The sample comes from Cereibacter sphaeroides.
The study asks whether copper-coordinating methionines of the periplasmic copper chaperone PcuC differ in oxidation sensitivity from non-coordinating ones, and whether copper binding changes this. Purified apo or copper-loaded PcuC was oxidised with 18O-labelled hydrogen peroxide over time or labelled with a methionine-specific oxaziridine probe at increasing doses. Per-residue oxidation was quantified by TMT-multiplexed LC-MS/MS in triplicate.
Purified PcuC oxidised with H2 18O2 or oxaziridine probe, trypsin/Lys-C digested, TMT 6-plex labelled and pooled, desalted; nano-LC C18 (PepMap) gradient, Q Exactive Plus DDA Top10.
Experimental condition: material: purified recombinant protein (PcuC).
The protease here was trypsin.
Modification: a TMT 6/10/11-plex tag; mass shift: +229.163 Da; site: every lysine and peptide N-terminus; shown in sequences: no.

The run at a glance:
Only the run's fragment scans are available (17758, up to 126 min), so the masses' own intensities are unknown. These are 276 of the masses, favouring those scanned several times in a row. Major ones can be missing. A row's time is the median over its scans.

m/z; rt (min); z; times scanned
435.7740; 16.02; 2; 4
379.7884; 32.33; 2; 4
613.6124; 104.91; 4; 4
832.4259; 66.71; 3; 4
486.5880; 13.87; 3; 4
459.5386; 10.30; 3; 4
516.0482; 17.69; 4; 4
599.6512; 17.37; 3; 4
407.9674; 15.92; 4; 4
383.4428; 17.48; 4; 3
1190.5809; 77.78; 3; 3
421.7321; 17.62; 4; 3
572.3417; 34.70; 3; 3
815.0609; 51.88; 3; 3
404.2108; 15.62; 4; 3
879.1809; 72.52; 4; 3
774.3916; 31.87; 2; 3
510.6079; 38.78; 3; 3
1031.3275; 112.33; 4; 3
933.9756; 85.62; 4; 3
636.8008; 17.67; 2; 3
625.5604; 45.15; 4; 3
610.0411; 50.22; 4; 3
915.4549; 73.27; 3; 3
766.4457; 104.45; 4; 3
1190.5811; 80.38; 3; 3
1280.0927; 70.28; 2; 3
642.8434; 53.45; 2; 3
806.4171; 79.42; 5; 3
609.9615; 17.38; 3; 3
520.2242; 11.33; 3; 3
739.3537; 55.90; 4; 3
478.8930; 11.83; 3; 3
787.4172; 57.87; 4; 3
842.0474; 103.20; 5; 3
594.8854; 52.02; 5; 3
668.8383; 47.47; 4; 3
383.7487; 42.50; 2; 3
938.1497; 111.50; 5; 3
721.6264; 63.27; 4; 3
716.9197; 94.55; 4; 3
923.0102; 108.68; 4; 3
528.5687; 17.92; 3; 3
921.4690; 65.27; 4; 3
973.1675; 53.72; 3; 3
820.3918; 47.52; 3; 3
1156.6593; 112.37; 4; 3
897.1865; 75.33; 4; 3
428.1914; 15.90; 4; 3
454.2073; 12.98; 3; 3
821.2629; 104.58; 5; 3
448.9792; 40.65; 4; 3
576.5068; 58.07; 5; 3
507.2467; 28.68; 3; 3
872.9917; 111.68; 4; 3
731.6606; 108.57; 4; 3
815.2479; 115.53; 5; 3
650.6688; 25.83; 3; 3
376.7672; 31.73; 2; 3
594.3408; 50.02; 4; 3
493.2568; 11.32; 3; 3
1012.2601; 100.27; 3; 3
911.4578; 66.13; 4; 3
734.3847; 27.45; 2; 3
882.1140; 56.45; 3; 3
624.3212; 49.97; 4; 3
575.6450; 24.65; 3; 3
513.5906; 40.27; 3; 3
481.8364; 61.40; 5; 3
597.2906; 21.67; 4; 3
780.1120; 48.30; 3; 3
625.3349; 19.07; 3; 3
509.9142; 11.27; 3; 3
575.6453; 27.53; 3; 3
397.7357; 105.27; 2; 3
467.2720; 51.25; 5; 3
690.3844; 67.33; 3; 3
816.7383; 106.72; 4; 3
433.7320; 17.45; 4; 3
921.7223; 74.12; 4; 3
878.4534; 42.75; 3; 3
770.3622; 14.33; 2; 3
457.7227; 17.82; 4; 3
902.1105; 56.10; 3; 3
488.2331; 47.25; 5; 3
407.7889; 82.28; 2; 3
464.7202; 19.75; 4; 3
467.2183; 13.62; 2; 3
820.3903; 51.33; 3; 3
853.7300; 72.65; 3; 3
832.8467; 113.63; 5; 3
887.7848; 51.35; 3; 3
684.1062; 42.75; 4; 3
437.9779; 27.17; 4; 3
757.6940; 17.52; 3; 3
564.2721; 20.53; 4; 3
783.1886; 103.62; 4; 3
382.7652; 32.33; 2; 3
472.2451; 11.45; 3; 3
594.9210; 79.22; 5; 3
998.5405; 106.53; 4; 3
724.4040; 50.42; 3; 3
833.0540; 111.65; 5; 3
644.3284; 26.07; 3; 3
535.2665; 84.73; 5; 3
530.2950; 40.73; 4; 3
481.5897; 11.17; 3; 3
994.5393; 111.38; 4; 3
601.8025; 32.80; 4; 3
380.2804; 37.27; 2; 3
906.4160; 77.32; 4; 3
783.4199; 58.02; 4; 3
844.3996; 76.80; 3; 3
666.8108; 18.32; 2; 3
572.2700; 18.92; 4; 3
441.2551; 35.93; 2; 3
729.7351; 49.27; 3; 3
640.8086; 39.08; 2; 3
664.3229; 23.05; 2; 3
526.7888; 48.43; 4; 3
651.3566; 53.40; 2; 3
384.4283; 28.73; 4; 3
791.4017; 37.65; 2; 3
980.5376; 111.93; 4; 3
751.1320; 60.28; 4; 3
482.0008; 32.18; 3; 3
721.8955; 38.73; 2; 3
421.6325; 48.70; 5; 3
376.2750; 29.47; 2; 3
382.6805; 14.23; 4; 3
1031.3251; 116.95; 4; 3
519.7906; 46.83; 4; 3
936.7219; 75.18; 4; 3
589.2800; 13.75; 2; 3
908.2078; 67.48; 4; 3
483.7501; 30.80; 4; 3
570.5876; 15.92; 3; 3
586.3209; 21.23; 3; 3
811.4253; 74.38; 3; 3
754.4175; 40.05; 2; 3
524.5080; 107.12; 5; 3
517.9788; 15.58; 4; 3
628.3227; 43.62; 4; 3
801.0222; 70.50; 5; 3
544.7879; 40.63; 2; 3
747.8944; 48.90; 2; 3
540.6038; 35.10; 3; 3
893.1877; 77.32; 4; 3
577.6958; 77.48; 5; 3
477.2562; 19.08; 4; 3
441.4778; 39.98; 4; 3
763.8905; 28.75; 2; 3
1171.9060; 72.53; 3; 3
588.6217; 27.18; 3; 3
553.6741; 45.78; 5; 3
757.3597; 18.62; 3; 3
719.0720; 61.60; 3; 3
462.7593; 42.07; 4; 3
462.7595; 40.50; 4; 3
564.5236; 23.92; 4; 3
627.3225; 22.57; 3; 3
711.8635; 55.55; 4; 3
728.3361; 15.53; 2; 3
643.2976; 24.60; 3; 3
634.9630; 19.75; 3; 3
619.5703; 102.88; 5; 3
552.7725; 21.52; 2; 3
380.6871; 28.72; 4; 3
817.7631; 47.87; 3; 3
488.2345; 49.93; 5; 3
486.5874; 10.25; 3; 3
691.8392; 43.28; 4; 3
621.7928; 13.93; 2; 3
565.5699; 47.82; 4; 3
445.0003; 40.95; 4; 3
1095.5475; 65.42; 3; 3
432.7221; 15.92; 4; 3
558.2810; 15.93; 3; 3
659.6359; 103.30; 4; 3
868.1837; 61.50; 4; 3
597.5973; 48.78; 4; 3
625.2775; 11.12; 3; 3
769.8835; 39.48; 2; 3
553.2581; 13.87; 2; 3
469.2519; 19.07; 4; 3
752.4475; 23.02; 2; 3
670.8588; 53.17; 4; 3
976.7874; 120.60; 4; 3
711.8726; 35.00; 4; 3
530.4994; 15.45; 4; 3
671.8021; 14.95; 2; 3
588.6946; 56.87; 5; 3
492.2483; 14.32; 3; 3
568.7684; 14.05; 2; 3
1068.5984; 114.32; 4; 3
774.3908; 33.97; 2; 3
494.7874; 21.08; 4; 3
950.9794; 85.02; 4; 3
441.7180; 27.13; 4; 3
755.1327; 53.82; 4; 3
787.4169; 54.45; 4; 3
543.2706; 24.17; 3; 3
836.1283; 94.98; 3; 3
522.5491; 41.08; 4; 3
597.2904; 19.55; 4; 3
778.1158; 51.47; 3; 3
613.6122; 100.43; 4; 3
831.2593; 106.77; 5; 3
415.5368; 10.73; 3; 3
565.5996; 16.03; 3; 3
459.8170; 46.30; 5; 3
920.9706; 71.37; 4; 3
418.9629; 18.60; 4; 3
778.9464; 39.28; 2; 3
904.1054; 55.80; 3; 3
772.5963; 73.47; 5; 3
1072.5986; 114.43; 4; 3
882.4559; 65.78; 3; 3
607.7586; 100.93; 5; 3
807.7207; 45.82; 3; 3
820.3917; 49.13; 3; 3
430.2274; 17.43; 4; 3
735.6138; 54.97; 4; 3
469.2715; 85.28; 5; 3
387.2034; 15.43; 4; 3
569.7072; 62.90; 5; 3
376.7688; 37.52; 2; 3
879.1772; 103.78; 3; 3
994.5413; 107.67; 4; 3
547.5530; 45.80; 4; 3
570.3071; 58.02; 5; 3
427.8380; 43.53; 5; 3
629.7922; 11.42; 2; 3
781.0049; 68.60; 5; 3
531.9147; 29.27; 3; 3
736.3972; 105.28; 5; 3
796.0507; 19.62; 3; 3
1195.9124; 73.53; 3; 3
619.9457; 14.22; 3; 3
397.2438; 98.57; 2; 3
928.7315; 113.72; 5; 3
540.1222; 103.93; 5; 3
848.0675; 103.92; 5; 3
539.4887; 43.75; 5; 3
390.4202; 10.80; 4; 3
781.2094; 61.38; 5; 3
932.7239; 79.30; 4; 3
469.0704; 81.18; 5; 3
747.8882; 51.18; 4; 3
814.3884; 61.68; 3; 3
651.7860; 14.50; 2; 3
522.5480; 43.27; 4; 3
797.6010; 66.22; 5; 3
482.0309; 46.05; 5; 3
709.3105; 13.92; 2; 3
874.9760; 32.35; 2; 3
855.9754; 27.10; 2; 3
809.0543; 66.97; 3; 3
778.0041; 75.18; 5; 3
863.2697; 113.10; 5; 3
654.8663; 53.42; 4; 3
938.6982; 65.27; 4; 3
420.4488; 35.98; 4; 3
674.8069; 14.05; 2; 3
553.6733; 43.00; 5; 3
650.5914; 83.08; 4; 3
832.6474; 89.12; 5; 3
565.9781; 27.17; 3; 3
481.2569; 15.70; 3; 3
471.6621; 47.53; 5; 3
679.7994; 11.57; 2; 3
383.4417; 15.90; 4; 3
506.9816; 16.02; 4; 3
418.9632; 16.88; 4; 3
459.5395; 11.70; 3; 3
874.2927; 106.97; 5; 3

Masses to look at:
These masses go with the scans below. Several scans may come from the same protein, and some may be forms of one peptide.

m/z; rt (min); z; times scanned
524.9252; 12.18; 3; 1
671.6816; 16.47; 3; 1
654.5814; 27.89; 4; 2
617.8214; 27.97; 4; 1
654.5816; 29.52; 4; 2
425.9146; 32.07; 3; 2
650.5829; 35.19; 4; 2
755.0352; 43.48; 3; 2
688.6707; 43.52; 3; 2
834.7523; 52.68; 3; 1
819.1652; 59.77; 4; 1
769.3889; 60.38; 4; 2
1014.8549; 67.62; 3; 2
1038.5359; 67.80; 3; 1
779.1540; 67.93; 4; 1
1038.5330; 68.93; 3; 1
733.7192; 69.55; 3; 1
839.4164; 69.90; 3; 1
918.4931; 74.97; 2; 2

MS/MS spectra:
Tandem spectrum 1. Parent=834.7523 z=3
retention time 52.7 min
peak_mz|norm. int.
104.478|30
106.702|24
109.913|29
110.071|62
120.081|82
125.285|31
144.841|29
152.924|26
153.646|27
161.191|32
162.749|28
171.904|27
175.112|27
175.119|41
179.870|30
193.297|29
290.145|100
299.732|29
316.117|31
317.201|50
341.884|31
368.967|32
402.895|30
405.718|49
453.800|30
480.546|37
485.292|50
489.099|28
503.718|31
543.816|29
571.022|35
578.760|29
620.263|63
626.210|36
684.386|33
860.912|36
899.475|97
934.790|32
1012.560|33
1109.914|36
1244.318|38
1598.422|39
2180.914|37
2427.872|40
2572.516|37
Sequences that fit:
1. SPAAQSGAIFMVIENHGASDDR (confidence 0.90)
From: Copper chaperone PCu(A)C (RSP_2017, Q3J4W6)
Interpreted peaks: {"110.071": "imm H", "120.081": "imm F", "175.119": "y1", "290.145": "y2", "317.201": "b1", "485.292": "b3", "620.263": "y6", "684.386": "b5", "899.475": "b8", "1012.560": "b9"}

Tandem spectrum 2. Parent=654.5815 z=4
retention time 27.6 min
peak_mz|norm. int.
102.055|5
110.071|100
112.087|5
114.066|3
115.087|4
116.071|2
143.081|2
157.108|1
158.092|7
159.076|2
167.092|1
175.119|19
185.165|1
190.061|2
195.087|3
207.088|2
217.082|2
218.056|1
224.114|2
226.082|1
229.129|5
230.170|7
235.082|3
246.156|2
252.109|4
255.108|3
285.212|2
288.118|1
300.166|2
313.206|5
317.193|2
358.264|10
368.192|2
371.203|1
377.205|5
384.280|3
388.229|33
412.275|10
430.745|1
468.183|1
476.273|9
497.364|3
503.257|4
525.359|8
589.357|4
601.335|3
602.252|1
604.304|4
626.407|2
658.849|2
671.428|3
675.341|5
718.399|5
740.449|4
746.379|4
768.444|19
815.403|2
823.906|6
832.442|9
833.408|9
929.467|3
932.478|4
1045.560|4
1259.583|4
Sequences that fit:
1. M[Oxidation]VIENHGASDDRLVSAATDAAAR (confidence 0.99)
From: Copper chaperone PCu(A)C (RSP_2017, Q3J4W6)
Interpreted peaks: {"102.055": "imm E", "110.071": "imm H", "112.087": "imm R-NH3", "115.087": "internal-AA-CO", "143.081": "internal-AA", "157.108": "y1-H2O", "158.092": "y1-NH3", "159.076": "internal-AS", "167.092": "internal-HG-CO", "175.119": "y1", "195.087": "internal-HG", "217.082": "internal-TD", "224.114": "internal-NH-CO", "229.129": "y2-NH3", "230.170": "whole tag", "246.156": "y2", "252.109": "internal-NH", "288.118": "internal-ATD", "300.166": "y3-NH3", "317.193": "y3", "371.203": "y4-NH3", "377.205": "b1", "388.229": "y4", "412.275": "b2-CH4SO", "476.273": "b2", "503.257": "y5", "525.359": "b3-CH4SO", "589.357": "b3", "601.335": "y12++", "604.304": "y6", "658.849": "y13++", "675.341": "y7", "718.399": "b4", "746.379": "y8", "768.444": "b5-CH4SO", "823.906": "y17++", "832.442": "b5", "833.408": "y9", "932.478": "y10", "1045.560": "y11"}

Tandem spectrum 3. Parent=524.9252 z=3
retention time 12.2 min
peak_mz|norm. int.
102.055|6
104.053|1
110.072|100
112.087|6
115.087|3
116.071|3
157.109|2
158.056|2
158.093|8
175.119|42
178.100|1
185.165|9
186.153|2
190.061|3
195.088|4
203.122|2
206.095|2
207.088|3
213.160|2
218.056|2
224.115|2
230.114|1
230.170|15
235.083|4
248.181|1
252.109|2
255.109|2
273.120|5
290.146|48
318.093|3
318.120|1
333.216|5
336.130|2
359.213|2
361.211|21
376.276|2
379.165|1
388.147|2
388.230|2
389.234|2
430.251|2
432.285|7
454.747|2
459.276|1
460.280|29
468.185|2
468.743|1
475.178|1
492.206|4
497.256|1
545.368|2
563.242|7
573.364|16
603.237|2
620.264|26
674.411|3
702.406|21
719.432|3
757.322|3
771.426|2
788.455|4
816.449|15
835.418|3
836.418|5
Against scan 1, this peptide measures about 929.48 Da lighter. The peaks in common include that scan's y1, y2 and y6.
Sequences that fit:
1. MVIENHGASDDR (confidence 0.99)
From: Copper chaperone PCu(A)C (RSP_2017, Q3J4W6)
Interpreted peaks: {"102.055": "imm E", "104.053": "imm M", "110.072": "imm H", "112.087": "imm R-NH3", "157.109": "y1-H2O", "158.093": "y1-NH3", "175.119": "y1", "185.165": "internal-VI-CO", "195.088": "internal-HG", "213.160": "internal-VI", "224.115": "internal-NH-CO", "230.170": "whole tag", "252.109": "internal-NH", "273.120": "y2-NH3", "290.146": "y2", "318.093": "internal-SDD", "333.216": "a1", "361.211": "b1", "379.165": "y7++", "388.147": "y3-NH3", "432.285": "a2", "460.280": "b2", "468.743": "b6-NH3++", "475.178": "y4-NH3", "492.206": "y4", "497.256": "b7-NH3++", "545.368": "a3", "563.242": "y5", "573.364": "b3", "603.237": "y6-NH3", "620.264": "y6", "674.411": "a4", "702.406": "b4", "757.322": "y7", "788.455": "a5", "816.449": "b5"}

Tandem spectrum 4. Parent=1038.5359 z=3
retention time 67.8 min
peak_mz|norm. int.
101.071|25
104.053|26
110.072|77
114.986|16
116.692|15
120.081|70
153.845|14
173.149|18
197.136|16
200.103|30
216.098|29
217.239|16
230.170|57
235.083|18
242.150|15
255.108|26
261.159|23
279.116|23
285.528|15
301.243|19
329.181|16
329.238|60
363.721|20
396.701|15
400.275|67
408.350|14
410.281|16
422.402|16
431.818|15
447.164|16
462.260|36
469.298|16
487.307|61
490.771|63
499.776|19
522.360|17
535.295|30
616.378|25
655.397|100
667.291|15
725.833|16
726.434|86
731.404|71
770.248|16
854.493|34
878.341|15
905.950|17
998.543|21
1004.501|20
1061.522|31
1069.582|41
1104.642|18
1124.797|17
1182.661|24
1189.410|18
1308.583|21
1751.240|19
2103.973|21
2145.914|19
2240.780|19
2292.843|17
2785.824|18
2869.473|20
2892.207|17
Sequences that fit:
1. VASPAAQSGAIFMVIENHGASDDRLVSAA (confidence 0.90)
From: Copper chaperone PCu(A)C (RSP_2017, Q3J4W6)
Interpreted peaks: {"101.071": "imm Q", "104.053": "imm M", "110.072": "imm H", "120.081": "imm F", "200.103": "internal-AQ", "216.098": "internal-QS", "230.170": "whole tag", "242.150": "internal-GAI", "261.159": "internal-IF", "279.116": "internal-FM", "301.243": "a1", "329.181": "y4-H2O", "329.238": "b1", "400.275": "b2", "469.298": "b3-H2O", "487.307": "b3", "616.378": "y6", "655.397": "b5", "726.434": "b6", "731.404": "y7", "854.493": "b7", "998.543": "b9", "1004.501": "y10", "1061.522": "y11", "1069.582": "b10", "1182.661": "b11"}

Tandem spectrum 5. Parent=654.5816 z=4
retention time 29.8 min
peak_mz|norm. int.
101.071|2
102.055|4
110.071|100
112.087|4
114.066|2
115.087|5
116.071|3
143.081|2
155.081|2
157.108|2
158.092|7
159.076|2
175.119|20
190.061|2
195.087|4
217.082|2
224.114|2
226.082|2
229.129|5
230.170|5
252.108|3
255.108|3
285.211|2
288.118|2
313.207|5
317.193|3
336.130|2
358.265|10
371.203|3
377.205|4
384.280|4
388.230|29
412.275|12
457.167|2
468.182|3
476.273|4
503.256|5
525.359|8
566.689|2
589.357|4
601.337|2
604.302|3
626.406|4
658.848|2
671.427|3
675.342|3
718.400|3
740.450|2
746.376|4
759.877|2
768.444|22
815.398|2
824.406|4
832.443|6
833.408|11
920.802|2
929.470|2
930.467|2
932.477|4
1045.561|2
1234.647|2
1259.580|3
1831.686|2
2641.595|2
The same precursor as scan 2, but 2 min later. Recurring here: that scan's y6, y7, y8, y9, y10, y11, y12++ and y13++.
Sequences that fit:
1. M[Oxidation]VIENHGASDDRLVSAATDAAAR (confidence 0.99)
From: Copper chaperone PCu(A)C (RSP_2017, Q3J4W6)
Interpreted peaks: {"102.055": "imm E", "110.071": "imm H", "112.087": "imm R-NH3", "115.087": "internal-AA-CO", "143.081": "internal-AA", "157.108": "y1-H2O", "158.092": "y1-NH3", "159.076": "internal-AS", "175.119": "y1", "195.087": "internal-HG", "217.082": "internal-TD", "224.114": "internal-NH-CO", "229.129": "y2-NH3", "230.170": "whole tag", "252.108": "internal-NH", "288.118": "internal-ATD", "317.193": "y3", "371.203": "y4-NH3", "377.205": "b1", "388.230": "y4", "412.275": "b2-CH4SO", "476.273": "b2", "503.256": "y5", "525.359": "b3-CH4SO", "589.357": "b3", "601.337": "y12++", "604.302": "y6", "658.848": "y13++", "675.342": "y7", "718.400": "b4", "746.376": "y8", "759.877": "y15++", "768.444": "b5-CH4SO", "815.398": "y9-H2O", "832.443": "b5", "833.408": "y9", "932.477": "y10", "1045.561": "y11"}

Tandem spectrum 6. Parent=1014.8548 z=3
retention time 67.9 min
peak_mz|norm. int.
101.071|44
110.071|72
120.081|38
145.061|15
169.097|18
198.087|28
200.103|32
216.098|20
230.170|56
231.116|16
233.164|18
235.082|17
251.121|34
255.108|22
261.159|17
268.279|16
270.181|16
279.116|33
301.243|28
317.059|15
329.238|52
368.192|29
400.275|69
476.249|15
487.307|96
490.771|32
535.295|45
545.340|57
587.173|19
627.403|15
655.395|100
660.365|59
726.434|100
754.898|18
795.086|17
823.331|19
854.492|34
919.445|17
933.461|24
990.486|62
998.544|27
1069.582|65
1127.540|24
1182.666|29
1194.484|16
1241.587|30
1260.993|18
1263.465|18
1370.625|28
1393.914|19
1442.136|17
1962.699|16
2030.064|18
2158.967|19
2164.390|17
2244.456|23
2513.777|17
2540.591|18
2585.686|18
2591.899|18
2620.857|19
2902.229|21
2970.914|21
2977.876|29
Compared with scan 4, this peptide measures about 71.04 Da lighter. The peaks in common include that scan's b2, b3, b5, b6, b7, b9, b10 and b11. Moved by the same mass: scan 4's y6 to 545.340 (y5 here), y7 to 660.365 (y6 here), y10 to 933.461 (y9 here), y11 to 990.486 (y10 here).
Sequences that fit:
1. VASPAAQSGAIFMVIENHGASDDRLVSA (confidence 0.99)
From: Copper chaperone PCu(A)C (RSP_2017, Q3J4W6)
Interpreted peaks: {"101.071": "imm Q", "110.071": "imm H", "120.081": "imm F", "145.061": "internal-SG", "169.097": "internal-PA", "198.087": "internal-QS-H2O", "200.103": "internal-AQ", "216.098": "internal-QS", "230.170": "whole tag", "231.116": "internal-MV", "233.164": "internal-IF-CO", "251.121": "internal-FM-CO", "261.159": "internal-IF", "279.116": "internal-FM", "301.243": "a1", "329.238": "b1", "368.192": "internal-PAAQ", "400.275": "b2", "487.307": "b3", "545.340": "y5", "627.403": "a5", "655.395": "b5", "660.365": "y6", "726.434": "b6", "854.492": "b7", "933.461": "y9", "990.486": "y10", "998.544": "b9", "1069.582": "b10", "1127.540": "y11", "1182.666": "b11", "1241.587": "y12", "1370.625": "y13"}

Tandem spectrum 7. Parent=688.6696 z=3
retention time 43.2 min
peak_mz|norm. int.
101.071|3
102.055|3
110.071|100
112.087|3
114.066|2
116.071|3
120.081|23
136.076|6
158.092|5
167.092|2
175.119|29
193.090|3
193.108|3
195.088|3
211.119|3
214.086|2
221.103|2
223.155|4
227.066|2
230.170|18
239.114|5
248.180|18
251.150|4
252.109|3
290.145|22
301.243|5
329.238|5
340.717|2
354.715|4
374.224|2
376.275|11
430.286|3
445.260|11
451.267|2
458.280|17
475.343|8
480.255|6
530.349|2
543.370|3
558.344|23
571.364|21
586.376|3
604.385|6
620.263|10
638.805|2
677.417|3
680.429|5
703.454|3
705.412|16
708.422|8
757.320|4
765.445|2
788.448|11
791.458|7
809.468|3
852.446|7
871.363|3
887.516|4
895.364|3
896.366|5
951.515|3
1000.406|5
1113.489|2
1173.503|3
Compared with scan 1, this peptide measures about 438.25 Da lighter. Recurring here: that scan's y1, y2 and y6.
Sequences that fit:
1. SGAIFM[Oxidation]VIENHGASDDR (confidence 0.99)
From: Copper chaperone PCu(A)C (RSP_2017, Q3J4W6)
Interpreted peaks: {"102.055": "imm E", "110.071": "imm H", "112.087": "imm R-NH3", "120.081": "imm F", "158.092": "y1-NH3", "167.092": "internal-HG-CO", "175.119": "y1", "195.088": "internal-HG", "230.170": "whole tag", "252.109": "internal-NH", "290.145": "y2", "374.224": "b2", "445.260": "b3", "530.349": "a4", "558.344": "b4", "620.263": "y6", "677.417": "a5", "705.412": "b5", "757.320": "y7", "788.448": "b6-CH4SO", "852.446": "b6", "871.363": "y8", "887.516": "b7-CH4SO", "951.515": "b7", "1000.406": "y9", "1113.489": "y10"}

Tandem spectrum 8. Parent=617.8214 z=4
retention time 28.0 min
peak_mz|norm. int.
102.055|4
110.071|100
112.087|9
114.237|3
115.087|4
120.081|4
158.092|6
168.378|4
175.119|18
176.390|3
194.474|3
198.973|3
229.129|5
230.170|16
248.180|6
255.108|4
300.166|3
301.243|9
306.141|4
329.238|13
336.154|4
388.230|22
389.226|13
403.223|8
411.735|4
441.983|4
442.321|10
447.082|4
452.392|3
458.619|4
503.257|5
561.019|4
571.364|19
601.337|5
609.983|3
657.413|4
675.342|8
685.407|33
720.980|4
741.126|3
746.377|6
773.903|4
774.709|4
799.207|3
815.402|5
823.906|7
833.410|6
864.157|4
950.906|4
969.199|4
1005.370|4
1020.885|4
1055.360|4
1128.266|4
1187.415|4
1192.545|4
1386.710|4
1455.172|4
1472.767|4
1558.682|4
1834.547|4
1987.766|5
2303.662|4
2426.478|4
Compared with scan 2, the neutral mass is about 147.04 Da lighter. The peaks in common include scan 2's y1, y4, y5, y7, y8, y9, y12++ and y17++. Moved by the same mass: that scan's b2 to 329.238 (b1 here), b3 to 442.321 (b2 here), b4 to 571.364 (b3 here), b5 to 685.407 (b4 here).
Sequences that fit:
1. VIENHGASDDRLVSAATDAAAR (confidence 0.99)
From: Copper chaperone PCu(A)C (RSP_2017, Q3J4W6)
Interpreted peaks: {"102.055": "imm E", "110.071": "imm H", "112.087": "imm R-NH3", "158.092": "y1-NH3", "175.119": "y1", "229.129": "y2-NH3", "230.170": "whole tag", "300.166": "y3-NH3", "301.243": "a1", "329.238": "b1", "388.230": "y4", "403.223": "b5-NH3++", "411.735": "b5++", "442.321": "b2", "503.257": "y5", "571.364": "b3", "601.337": "y12++", "657.413": "a4", "675.342": "y7", "685.407": "b4", "746.377": "y8", "815.402": "y9-H2O", "823.906": "y17++", "833.410": "y9"}

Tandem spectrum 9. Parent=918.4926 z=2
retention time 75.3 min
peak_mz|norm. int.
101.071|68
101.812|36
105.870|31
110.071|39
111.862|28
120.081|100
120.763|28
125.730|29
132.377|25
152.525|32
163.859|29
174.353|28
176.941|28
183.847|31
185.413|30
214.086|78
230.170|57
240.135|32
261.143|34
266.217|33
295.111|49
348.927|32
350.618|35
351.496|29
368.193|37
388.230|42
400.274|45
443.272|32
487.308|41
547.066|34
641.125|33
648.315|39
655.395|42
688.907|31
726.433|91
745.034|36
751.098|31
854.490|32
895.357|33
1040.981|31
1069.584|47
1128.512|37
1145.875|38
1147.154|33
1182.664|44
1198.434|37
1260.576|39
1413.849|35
Compared with scan 6, this peptide measures about 1206.57 Da lighter. The peaks in common include scan 6's b2, b3, b5, b6, b7, b10 and b11.
Sequences that fit:
1. VASPAAQSGAIFM[Oxidation]VIE (confidence 0.99)
From: Copper chaperone PCu(A)C (RSP_2017, Q3J4W6)
Interpreted peaks: {"101.071": "imm Q", "120.081": "imm F", "230.170": "whole tag", "240.135": "internal-PAA", "261.143": "y2", "368.193": "internal-PAAQ", "400.274": "b2", "487.308": "b3", "655.395": "b5", "726.433": "b6", "854.490": "b7", "1069.584": "b10", "1182.664": "b11"}

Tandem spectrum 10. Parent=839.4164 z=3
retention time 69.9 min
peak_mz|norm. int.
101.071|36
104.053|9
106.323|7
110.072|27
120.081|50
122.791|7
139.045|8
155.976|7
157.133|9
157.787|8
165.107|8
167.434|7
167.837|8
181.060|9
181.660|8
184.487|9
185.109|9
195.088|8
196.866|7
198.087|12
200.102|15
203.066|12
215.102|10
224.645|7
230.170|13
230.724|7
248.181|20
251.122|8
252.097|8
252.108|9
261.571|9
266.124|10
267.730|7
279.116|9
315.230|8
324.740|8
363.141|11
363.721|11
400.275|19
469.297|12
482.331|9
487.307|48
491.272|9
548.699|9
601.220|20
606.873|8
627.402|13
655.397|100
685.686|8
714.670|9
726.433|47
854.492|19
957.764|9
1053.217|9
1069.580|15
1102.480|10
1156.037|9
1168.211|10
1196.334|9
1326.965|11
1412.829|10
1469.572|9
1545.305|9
Against scan 6, the neutral mass is about 526.32 Da lighter. Recurring here: scan 6's b2, b3, b5, b6, b7 and b10. Shifted by that mass: scan 6's y11 to 601.220 (y6 here).
Sequences that fit:
1. VASPAAQSGAIFMVIENHGASDD (confidence 0.90)
From: Copper chaperone PCu(A)C (RSP_2017, Q3J4W6)
Interpreted peaks: {"101.071": "imm Q", "104.053": "imm M", "110.072": "imm H", "120.081": "imm F", "195.088": "internal-HG", "200.102": "internal-AQ", "203.066": "internal-SD", "230.170": "whole tag", "251.122": "internal-FM-CO", "252.108": "internal-NH", "266.124": "internal-HGA", "279.116": "internal-FM", "400.275": "b2", "469.297": "b3-H2O", "487.307": "b3", "491.272": "internal-IFMV", "601.220": "y6", "627.402": "a5", "655.397": "b5", "726.433": "b6", "854.492": "b7", "1069.580": "b10"}

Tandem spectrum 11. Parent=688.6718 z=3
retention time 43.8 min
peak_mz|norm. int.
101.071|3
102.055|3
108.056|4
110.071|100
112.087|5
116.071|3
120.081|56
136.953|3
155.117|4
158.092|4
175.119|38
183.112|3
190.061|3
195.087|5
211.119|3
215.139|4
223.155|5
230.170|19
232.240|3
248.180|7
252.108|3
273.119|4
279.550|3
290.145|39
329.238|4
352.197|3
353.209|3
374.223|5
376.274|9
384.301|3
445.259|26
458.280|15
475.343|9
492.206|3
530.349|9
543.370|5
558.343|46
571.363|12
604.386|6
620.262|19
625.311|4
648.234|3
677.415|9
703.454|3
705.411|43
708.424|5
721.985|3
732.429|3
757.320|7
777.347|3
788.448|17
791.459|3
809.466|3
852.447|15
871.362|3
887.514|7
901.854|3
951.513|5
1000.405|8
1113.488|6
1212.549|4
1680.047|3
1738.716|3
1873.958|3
Same precursor as scan 7. Recurring here: that scan's b7, y1, y2, y6, y7, y8, y9 and y10.
Sequences that fit:
1. SGAIFM[Oxidation]VIENHGASDDR (confidence 0.99)
From: Copper chaperone PCu(A)C (RSP_2017, Q3J4W6)
Interpreted peaks: {"102.055": "imm E", "110.071": "imm H", "112.087": "imm R-NH3", "120.081": "imm F", "158.092": "y1-NH3", "175.119": "y1", "195.087": "internal-HG", "230.170": "whole tag", "252.108": "internal-NH", "273.119": "y2-NH3", "290.145": "y2", "374.223": "b2", "445.259": "b3", "492.206": "y4", "530.349": "a4", "558.343": "b4", "620.262": "y6", "677.415": "a5", "705.411": "b5", "757.320": "y7", "788.448": "b6-CH4SO", "852.447": "b6", "871.362": "y8", "887.514": "b7-CH4SO", "951.513": "b7", "1000.405": "y9", "1113.488": "y10", "1212.549": "y11"}

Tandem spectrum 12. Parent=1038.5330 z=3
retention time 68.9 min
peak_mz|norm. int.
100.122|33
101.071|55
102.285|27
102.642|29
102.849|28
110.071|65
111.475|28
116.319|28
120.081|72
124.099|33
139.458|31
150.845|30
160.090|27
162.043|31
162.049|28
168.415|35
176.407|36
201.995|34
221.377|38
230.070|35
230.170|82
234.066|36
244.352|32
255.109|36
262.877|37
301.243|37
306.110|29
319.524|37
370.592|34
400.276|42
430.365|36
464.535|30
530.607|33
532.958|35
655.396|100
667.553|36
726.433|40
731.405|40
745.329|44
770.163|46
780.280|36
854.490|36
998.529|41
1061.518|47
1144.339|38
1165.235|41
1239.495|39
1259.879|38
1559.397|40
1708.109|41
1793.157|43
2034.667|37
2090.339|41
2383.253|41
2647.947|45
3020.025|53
The same precursor as scan 4. Recurring here: that scan's b2, b5, b6, b7, y7 and y11.
Sequences that fit:
1. VASPAAQSGAIFMVIENHGASDDRLVSAA (confidence 0.90)
From: Copper chaperone PCu(A)C (RSP_2017, Q3J4W6)
Interpreted peaks: {"101.071": "imm Q", "110.071": "imm H", "120.081": "imm F", "230.170": "whole tag", "301.243": "a1", "400.276": "b2", "655.396": "b5", "726.433": "b6", "731.405": "y7", "854.490": "b7", "1061.518": "y11"}

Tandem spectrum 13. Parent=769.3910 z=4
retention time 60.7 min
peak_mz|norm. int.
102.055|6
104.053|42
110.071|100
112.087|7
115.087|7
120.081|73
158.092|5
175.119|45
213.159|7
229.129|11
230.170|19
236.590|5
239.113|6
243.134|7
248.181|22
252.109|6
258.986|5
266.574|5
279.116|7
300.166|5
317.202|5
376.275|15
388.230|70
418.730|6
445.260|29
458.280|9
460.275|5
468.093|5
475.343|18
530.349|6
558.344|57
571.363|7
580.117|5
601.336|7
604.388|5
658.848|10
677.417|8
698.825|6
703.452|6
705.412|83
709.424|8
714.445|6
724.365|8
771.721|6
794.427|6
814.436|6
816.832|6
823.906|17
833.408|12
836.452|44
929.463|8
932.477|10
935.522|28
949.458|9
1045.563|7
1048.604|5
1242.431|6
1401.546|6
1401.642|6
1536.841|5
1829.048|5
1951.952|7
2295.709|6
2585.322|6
Against scan 8, this peptide measures about 606.28 Da heavier. The peaks in common include that scan's y1, y4, y9, y12++ and y17++. Shifted by that mass: scan 8's b1 to 935.522 (b7 here), b2 to 1048.604 (b8 here).
Sequences that fit:
1. SGAIFMVIENHGASDDRLVSAATDAAAR (confidence 0.99)
From: Copper chaperone PCu(A)C (RSP_2017, Q3J4W6)
Interpreted peaks: {"102.055": "imm E", "104.053": "imm M", "110.071": "imm H", "112.087": "imm R-NH3", "120.081": "imm F", "158.092": "y1-NH3", "175.119": "y1", "213.159": "internal-VI", "229.129": "y2-NH3", "230.170": "whole tag", "243.134": "internal-IE", "252.109": "internal-NH", "279.116": "internal-FM", "300.166": "y3-NH3", "317.202": "b1", "388.230": "y4", "445.260": "b3", "530.349": "a4", "558.344": "b4", "601.336": "y12++", "658.848": "y13++", "677.417": "a5", "705.412": "b5", "823.906": "y17++", "833.408": "y9", "836.452": "b6", "932.477": "y10", "935.522": "b7", "949.458": "y19++", "1045.563": "y11", "1048.604": "b8"}

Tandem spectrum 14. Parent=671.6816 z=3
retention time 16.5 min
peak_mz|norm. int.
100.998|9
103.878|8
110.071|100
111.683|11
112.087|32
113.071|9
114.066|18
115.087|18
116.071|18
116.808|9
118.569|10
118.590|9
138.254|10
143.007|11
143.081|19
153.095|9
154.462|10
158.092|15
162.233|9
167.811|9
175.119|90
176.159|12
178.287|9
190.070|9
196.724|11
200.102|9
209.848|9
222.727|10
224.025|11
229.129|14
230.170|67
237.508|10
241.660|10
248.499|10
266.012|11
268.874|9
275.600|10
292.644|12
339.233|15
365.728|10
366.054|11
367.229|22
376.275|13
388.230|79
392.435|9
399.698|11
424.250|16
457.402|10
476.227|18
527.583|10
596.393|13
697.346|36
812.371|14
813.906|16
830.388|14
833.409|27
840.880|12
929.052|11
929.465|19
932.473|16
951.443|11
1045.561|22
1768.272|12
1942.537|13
Compared with scan 8, the neutral mass is about 455.23 Da lighter. Shared peaks include that scan's y1, y4 and y9.
Sequences that fit:
1. HGASDDRLVSAATDAAAR (confidence 0.99)
From: Copper chaperone PCu(A)C (RSP_2017, Q3J4W6)
Interpreted peaks: {"110.071": "imm H", "112.087": "imm R-NH3", "115.087": "internal-AA-CO", "143.081": "internal-AA", "158.092": "y1-NH3", "175.119": "y1", "229.129": "y2-NH3", "230.170": "whole tag", "339.233": "a1", "367.229": "b1", "388.230": "y4", "424.250": "b2", "476.227": "b7-NH3++", "697.346": "b5", "812.371": "b6", "833.409": "y9", "932.473": "y10", "951.443": "b7-NH3", "1045.561": "y11"}

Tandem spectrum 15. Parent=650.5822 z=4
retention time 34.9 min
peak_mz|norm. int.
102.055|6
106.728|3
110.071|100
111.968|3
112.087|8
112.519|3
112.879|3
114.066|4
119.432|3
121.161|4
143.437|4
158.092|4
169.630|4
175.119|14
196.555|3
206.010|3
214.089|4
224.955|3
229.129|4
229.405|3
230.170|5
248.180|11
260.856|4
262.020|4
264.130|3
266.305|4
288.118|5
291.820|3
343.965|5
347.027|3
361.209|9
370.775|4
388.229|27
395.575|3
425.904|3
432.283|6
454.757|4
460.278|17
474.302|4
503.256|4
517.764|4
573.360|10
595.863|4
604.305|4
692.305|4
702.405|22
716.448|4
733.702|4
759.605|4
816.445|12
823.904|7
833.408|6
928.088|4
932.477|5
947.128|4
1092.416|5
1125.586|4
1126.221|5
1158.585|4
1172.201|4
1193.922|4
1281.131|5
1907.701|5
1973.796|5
Against scan 2, this peptide measures about 16.00 Da lighter. Recurring here: scan 2's y1, y4, y5, y6, y9, y10 and y17++. Shifted by that mass: that scan's b1 to 361.209, b2 to 460.278, b3 to 573.360, b4 to 702.405, b5 to 816.445.
Sequences that fit:
1. MVIENHGASDDRLVSAATDAAAR (confidence 0.99)
From: Copper chaperone PCu(A)C (RSP_2017, Q3J4W6)
Interpreted peaks: {"102.055": "imm E", "110.071": "imm H", "112.087": "imm R-NH3", "158.092": "y1-NH3", "175.119": "y1", "229.129": "y2-NH3", "230.170": "whole tag", "288.118": "internal-ATD", "361.209": "b1", "388.229": "y4", "432.283": "a2", "460.278": "b2", "503.256": "y5", "573.360": "b3", "604.305": "y6", "702.405": "b4", "816.445": "b5", "823.904": "y17++", "833.408": "y9", "932.477": "y10"}

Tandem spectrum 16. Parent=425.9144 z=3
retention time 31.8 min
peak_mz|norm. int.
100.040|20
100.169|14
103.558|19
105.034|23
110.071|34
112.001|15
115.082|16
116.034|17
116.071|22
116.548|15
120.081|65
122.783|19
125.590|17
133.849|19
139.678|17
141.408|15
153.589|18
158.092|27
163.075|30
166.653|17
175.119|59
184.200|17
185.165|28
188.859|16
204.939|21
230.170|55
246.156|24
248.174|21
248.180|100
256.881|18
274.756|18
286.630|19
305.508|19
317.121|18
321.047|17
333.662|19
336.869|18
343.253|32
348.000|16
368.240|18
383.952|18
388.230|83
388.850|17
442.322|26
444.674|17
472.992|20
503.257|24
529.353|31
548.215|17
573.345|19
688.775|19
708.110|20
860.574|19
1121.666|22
Sequences that fit:
1. LVSAATDAAAR isolated at M+1 (confidence 0.99)
From: Copper chaperone PCu(A)C (RSP_2017, Q3J4W6)
Interpreted peaks: {"158.092": "y1-NH3", "175.119": "y1", "230.170": "whole tag", "246.156": "y2", "343.253": "b1", "388.230": "y4", "442.322": "b2", "503.257": "y5", "529.353": "b3"}

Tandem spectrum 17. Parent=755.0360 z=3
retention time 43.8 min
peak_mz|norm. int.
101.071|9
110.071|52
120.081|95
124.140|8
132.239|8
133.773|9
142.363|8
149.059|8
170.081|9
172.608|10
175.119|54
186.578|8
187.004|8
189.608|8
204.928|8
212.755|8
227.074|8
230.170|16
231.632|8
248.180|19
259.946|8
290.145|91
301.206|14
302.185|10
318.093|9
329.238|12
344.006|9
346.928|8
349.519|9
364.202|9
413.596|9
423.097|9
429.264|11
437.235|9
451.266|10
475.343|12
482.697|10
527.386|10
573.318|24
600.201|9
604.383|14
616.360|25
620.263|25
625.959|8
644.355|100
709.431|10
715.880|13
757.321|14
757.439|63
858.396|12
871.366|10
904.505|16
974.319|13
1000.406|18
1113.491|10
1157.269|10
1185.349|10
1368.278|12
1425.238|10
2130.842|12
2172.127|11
Relative to scan 11, the neutral mass is about 199.09 Da heavier. Recurring here: that scan's y1, y2, y6, y7, y8, y9 and y10. Moved by the same mass: scan 11's b2 to 573.318 (b4 here), b3 to 644.355 (b5 here), b4 to 757.439 (b6 here), b5 to 904.505 (b7 here).
Sequences that fit:
1. AQSGAIFM[Oxidation]VIENHGASDDR (confidence 0.99)
From: Copper chaperone PCu(A)C (RSP_2017, Q3J4W6)
Interpreted peaks: {"101.071": "imm Q", "110.071": "imm H", "120.081": "imm F", "175.119": "y1", "230.170": "whole tag", "290.145": "y2", "301.206": "b1", "318.093": "internal-SDD", "429.264": "b2", "573.318": "b4", "616.360": "a5", "620.263": "y6", "644.355": "b5", "757.321": "y7", "757.439": "b6", "871.366": "y8", "904.505": "b7", "1000.406": "y9", "1113.491": "y10"}

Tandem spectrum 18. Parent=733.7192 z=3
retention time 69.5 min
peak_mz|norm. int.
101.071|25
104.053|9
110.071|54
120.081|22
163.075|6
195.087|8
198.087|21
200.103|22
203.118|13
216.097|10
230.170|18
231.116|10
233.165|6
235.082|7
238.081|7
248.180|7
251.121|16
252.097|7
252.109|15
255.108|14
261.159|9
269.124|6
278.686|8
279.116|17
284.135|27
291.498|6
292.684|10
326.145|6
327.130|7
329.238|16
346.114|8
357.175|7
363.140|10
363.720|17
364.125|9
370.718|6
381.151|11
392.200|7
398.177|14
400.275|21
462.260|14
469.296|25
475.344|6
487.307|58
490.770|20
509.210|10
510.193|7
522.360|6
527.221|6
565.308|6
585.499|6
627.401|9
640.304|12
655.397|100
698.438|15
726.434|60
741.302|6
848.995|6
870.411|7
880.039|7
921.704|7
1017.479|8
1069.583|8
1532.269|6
Relative to scan 10, this peptide measures about 317.09 Da lighter. The peaks in common include that scan's b2, b3, b5, b6 and b10. Moved by the same mass: that scan's y6 to 284.135 (y3 here).
Sequences that fit:
1. VASPAAQSGAIFMVIENHGA (confidence 0.99)
From: Copper chaperone PCu(A)C (RSP_2017, Q3J4W6)
Interpreted peaks: {"101.071": "imm Q", "104.053": "imm M", "110.071": "imm H", "120.081": "imm F", "195.087": "internal-HG", "198.087": "internal-QS-H2O", "200.103": "internal-AQ", "216.097": "internal-QS", "230.170": "whole tag", "231.116": "internal-MV", "233.165": "internal-IF-CO", "251.121": "internal-FM-CO", "252.109": "internal-NH", "255.108": "y5-H2O++", "261.159": "internal-IF", "279.116": "internal-FM", "284.135": "y3", "329.238": "b1", "357.175": "internal-IEN", "381.151": "y4-NH3", "392.200": "internal-IFM", "398.177": "y4", "400.275": "b2", "469.296": "b3-H2O", "487.307": "b3", "509.210": "y5-H2O", "510.193": "y5-NH3", "527.221": "y5", "627.401": "a5", "640.304": "y6", "655.397": "b5", "698.438": "a6", "726.434": "b6", "870.411": "y8", "1017.479": "y9", "1069.583": "b10"}

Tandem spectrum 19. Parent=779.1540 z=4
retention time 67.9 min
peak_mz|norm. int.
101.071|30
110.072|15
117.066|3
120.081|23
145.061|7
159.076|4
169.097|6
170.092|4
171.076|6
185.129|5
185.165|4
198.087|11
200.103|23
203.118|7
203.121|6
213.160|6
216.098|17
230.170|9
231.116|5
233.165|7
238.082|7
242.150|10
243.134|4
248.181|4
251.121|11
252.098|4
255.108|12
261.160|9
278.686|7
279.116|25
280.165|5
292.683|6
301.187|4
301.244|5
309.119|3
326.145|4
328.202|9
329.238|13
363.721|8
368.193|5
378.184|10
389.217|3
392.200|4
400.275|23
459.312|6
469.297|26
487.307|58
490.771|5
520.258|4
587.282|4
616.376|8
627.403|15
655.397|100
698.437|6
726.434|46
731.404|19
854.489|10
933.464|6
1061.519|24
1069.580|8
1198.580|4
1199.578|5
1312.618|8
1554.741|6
Same neutral mass as scan 4, in a different charge state and at about the same time. The peaks in common include scan 4's b3, b5, b6, b7, b10, y6, y7 and y11.
Sequences that fit:
1. VASPAAQSGAIFMVIENHGASDDRLVSAA (confidence 0.99)
From: Copper chaperone PCu(A)C (RSP_2017, Q3J4W6)
Interpreted peaks: {"101.071": "imm Q", "110.072": "imm H", "117.066": "internal-SG-CO", "120.081": "imm F", "145.061": "internal-SG", "159.076": "internal-AS", "169.097": "internal-PA", "185.129": "internal-AI", "185.165": "internal-VI-CO", "198.087": "internal-QS-H2O", "200.103": "internal-AQ", "203.121": "internal-MV-CO", "213.160": "internal-VI", "216.098": "internal-QS", "230.170": "whole tag", "231.116": "internal-MV", "233.165": "internal-IF-CO", "242.150": "internal-GAI", "243.134": "internal-IE", "251.121": "internal-FM-CO", "261.160": "internal-IF", "279.116": "internal-FM", "301.244": "a1", "329.238": "b1", "368.193": "internal-PAAQ", "378.184": "internal-FMV", "389.217": "internal-GAIF", "392.200": "internal-IFM", "400.275": "b2", "459.312": "a3", "469.297": "b3-H2O", "487.307": "b3", "616.376": "y6", "627.403": "a5", "655.397": "b5", "698.437": "a6", "726.434": "b6", "731.404": "y7", "854.489": "b7", "933.464": "y9", "1061.519": "y11", "1069.580": "b10", "1198.580": "y12", "1199.578": "y12 13C", "1312.618": "y13", "1554.741": "y15"}

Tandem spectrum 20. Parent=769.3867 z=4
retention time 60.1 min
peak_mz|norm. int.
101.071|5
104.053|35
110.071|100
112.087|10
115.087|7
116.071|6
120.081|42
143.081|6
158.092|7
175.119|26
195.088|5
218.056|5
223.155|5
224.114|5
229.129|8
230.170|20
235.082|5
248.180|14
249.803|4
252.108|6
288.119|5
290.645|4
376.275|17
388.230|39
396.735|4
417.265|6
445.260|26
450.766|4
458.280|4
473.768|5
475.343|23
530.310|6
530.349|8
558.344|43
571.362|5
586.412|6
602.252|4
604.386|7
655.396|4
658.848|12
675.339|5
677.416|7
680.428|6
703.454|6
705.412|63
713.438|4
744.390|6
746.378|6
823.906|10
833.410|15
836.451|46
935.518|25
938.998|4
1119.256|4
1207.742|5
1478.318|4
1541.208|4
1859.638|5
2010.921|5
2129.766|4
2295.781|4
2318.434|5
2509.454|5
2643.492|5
Same precursor as scan 13. Recurring here: that scan's b5, b6, b7, y1, y4, y9, y13++ and y17++.
Sequences that fit:
1. SGAIFMVIENHGASDDRLVSAATDAAAR (confidence 0.90)
From: Copper chaperone PCu(A)C (RSP_2017, Q3J4W6)
Interpreted peaks: {"104.053": "imm M", "110.071": "imm H", "112.087": "imm R-NH3", "115.087": "internal-AA-CO", "120.081": "imm F", "143.081": "internal-AA", "158.092": "y1-NH3", "175.119": "y1", "195.088": "internal-HG", "224.114": "internal-NH-CO", "229.129": "y2-NH3", "230.170": "whole tag", "252.108": "internal-NH", "288.119": "internal-ATD", "388.230": "y4", "417.265": "a3", "445.260": "b3", "530.349": "a4", "558.344": "b4", "658.848": "y13++", "675.339": "y7", "677.416": "a5", "705.412": "b5", "746.378": "y8", "823.906": "y17++", "833.410": "y9", "836.451": "b6", "935.518": "b7"}

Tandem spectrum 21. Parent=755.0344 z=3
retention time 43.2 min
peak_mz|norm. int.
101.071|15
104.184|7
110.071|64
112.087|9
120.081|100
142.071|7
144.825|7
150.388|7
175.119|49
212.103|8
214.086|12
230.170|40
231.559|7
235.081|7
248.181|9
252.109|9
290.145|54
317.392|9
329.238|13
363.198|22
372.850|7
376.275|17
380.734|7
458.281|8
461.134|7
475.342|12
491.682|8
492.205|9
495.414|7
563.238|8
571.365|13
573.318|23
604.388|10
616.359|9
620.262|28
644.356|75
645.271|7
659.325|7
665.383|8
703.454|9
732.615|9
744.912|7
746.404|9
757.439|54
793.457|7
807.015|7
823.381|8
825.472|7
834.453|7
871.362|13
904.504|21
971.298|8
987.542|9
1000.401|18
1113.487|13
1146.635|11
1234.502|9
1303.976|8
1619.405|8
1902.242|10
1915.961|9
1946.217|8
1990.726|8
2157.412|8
Same precursor as scan 17. The peaks in common include that scan's b6, b7, y1, y2, y6, y8, y9 and y10.
Sequences that fit:
1. AQSGAIFM[Oxidation]VIENHGASDDR (confidence 0.99)
From: Copper chaperone PCu(A)C (RSP_2017, Q3J4W6)
Interpreted peaks: {"101.071": "imm Q", "110.071": "imm H", "112.087": "imm R-NH3", "120.081": "imm F", "175.119": "y1", "230.170": "whole tag", "252.109": "internal-NH", "290.145": "y2", "492.205": "y4", "563.238": "y5", "573.318": "b4", "616.359": "a5", "620.262": "y6", "644.356": "b5", "757.439": "b6", "871.362": "y8", "904.504": "b7", "987.542": "b8-CH4SO", "1000.401": "y9", "1113.487": "y10"}

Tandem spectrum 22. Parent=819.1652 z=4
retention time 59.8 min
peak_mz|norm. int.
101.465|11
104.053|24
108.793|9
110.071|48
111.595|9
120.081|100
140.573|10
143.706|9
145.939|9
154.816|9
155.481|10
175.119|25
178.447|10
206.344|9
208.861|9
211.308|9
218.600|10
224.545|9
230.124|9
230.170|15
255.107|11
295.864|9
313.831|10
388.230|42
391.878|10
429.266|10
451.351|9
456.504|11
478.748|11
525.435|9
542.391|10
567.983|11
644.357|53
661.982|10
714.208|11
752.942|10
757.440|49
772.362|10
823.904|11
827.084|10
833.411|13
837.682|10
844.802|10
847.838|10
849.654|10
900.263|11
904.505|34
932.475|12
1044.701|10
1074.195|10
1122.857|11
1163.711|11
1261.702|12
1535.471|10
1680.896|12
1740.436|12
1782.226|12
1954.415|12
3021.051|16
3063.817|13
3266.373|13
Compared with scan 13, the neutral mass is about 199.10 Da heavier. Recurring here: scan 13's y1, y4, y9, y10 and y17++. Moved by the same mass: scan 13's b3 to 644.357 (b5 here), b4 to 757.440 (b6 here), b5 to 904.505 (b7 here).
Sequences that fit:
1. AQSGAIFMVIENHGASDDRLVSAATDAAAR (confidence 0.90)
From: Copper chaperone PCu(A)C (RSP_2017, Q3J4W6)
Interpreted peaks: {"104.053": "imm M", "110.071": "imm H", "120.081": "imm F", "175.119": "y1", "230.170": "whole tag", "388.230": "y4", "429.266": "b2", "644.357": "b5", "757.440": "b6", "823.904": "y17++", "833.411": "y9", "904.505": "b7", "932.475": "y10"}

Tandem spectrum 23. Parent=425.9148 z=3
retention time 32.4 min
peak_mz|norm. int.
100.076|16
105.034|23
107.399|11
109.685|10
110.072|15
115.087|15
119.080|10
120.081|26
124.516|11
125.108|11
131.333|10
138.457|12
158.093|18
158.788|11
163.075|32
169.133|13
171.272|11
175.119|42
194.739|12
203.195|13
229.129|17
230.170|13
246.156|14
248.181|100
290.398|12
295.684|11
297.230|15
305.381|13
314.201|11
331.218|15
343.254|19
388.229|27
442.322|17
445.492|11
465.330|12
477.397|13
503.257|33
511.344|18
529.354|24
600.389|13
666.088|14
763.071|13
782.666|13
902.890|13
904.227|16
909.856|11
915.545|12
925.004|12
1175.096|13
Sequences that fit:
1. LVSAATDAAAR isolated at M+1 (confidence 0.99)
From: Copper chaperone PCu(A)C (RSP_2017, Q3J4W6)
Interpreted peaks: {"158.093": "y1-NH3", "175.119": "y1", "229.129": "y2-NH3", "230.170": "whole tag", "246.156": "y2", "343.254": "b1", "388.229": "y4", "442.322": "b2", "503.257": "y5", "511.344": "b3-H2O", "529.354": "b3", "600.389": "b4"}

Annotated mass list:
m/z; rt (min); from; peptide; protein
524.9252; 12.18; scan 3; MVIENHGASDDR; Copper chaperone PCu(A)C (Q3J4W6)
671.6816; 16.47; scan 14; HGASDDRLVSAATDAAAR; Copper chaperone PCu(A)C (Q3J4W6)
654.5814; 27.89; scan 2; M[Oxidation]VIENHGASDDRLVSAATDAAAR; Copper chaperone PCu(A)C (Q3J4W6)
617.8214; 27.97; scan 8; VIENHGASDDRLVSAATDAAAR; Copper chaperone PCu(A)C (Q3J4W6)
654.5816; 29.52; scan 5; M[Oxidation]VIENHGASDDRLVSAATDAAAR; Copper chaperone PCu(A)C (Q3J4W6)
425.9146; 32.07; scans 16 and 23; LVSAATDAAAR isolated at M+1; Copper chaperone PCu(A)C (Q3J4W6)
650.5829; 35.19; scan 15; MVIENHGASDDRLVSAATDAAAR; Copper chaperone PCu(A)C (Q3J4W6)
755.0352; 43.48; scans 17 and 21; AQSGAIFM[Oxidation]VIENHGASDDR; Copper chaperone PCu(A)C (Q3J4W6)
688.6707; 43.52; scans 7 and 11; SGAIFM[Oxidation]VIENHGASDDR; Copper chaperone PCu(A)C (Q3J4W6)
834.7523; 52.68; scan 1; SPAAQSGAIFMVIENHGASDDR; Copper chaperone PCu(A)C (Q3J4W6)
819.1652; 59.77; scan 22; AQSGAIFMVIENHGASDDRLVSAATDAAAR; Copper chaperone PCu(A)C (Q3J4W6)
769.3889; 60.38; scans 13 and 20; SGAIFMVIENHGASDDRLVSAATDAAAR; Copper chaperone PCu(A)C (Q3J4W6)
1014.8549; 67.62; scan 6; VASPAAQSGAIFMVIENHGASDDRLVSA; Copper chaperone PCu(A)C (Q3J4W6)
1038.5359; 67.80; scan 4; VASPAAQSGAIFMVIENHGASDDRLVSAA; Copper chaperone PCu(A)C (Q3J4W6)
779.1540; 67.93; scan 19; VASPAAQSGAIFMVIENHGASDDRLVSAA; Copper chaperone PCu(A)C (Q3J4W6)
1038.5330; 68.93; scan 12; VASPAAQSGAIFMVIENHGASDDRLVSAA; Copper chaperone PCu(A)C (Q3J4W6)
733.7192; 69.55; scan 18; VASPAAQSGAIFMVIENHGA; Copper chaperone PCu(A)C (Q3J4W6)
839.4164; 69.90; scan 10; VASPAAQSGAIFMVIENHGASDD; Copper chaperone PCu(A)C (Q3J4W6)
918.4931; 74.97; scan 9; VASPAAQSGAIFM[Oxidation]VIE; Copper chaperone PCu(A)C (Q3J4W6)

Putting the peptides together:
- Scans 1, 2, 3, 4, 5, 6, 7, 8, 9, 10, 11, 12, 13, 14, 15, 16, 17, 18, 19, 20, 21, 22 and 23: 15 peptides of Copper chaperone PCu(A)C (RSP_2017, Q3J4W6). These scans cover residues 34-68 of its 160 residues.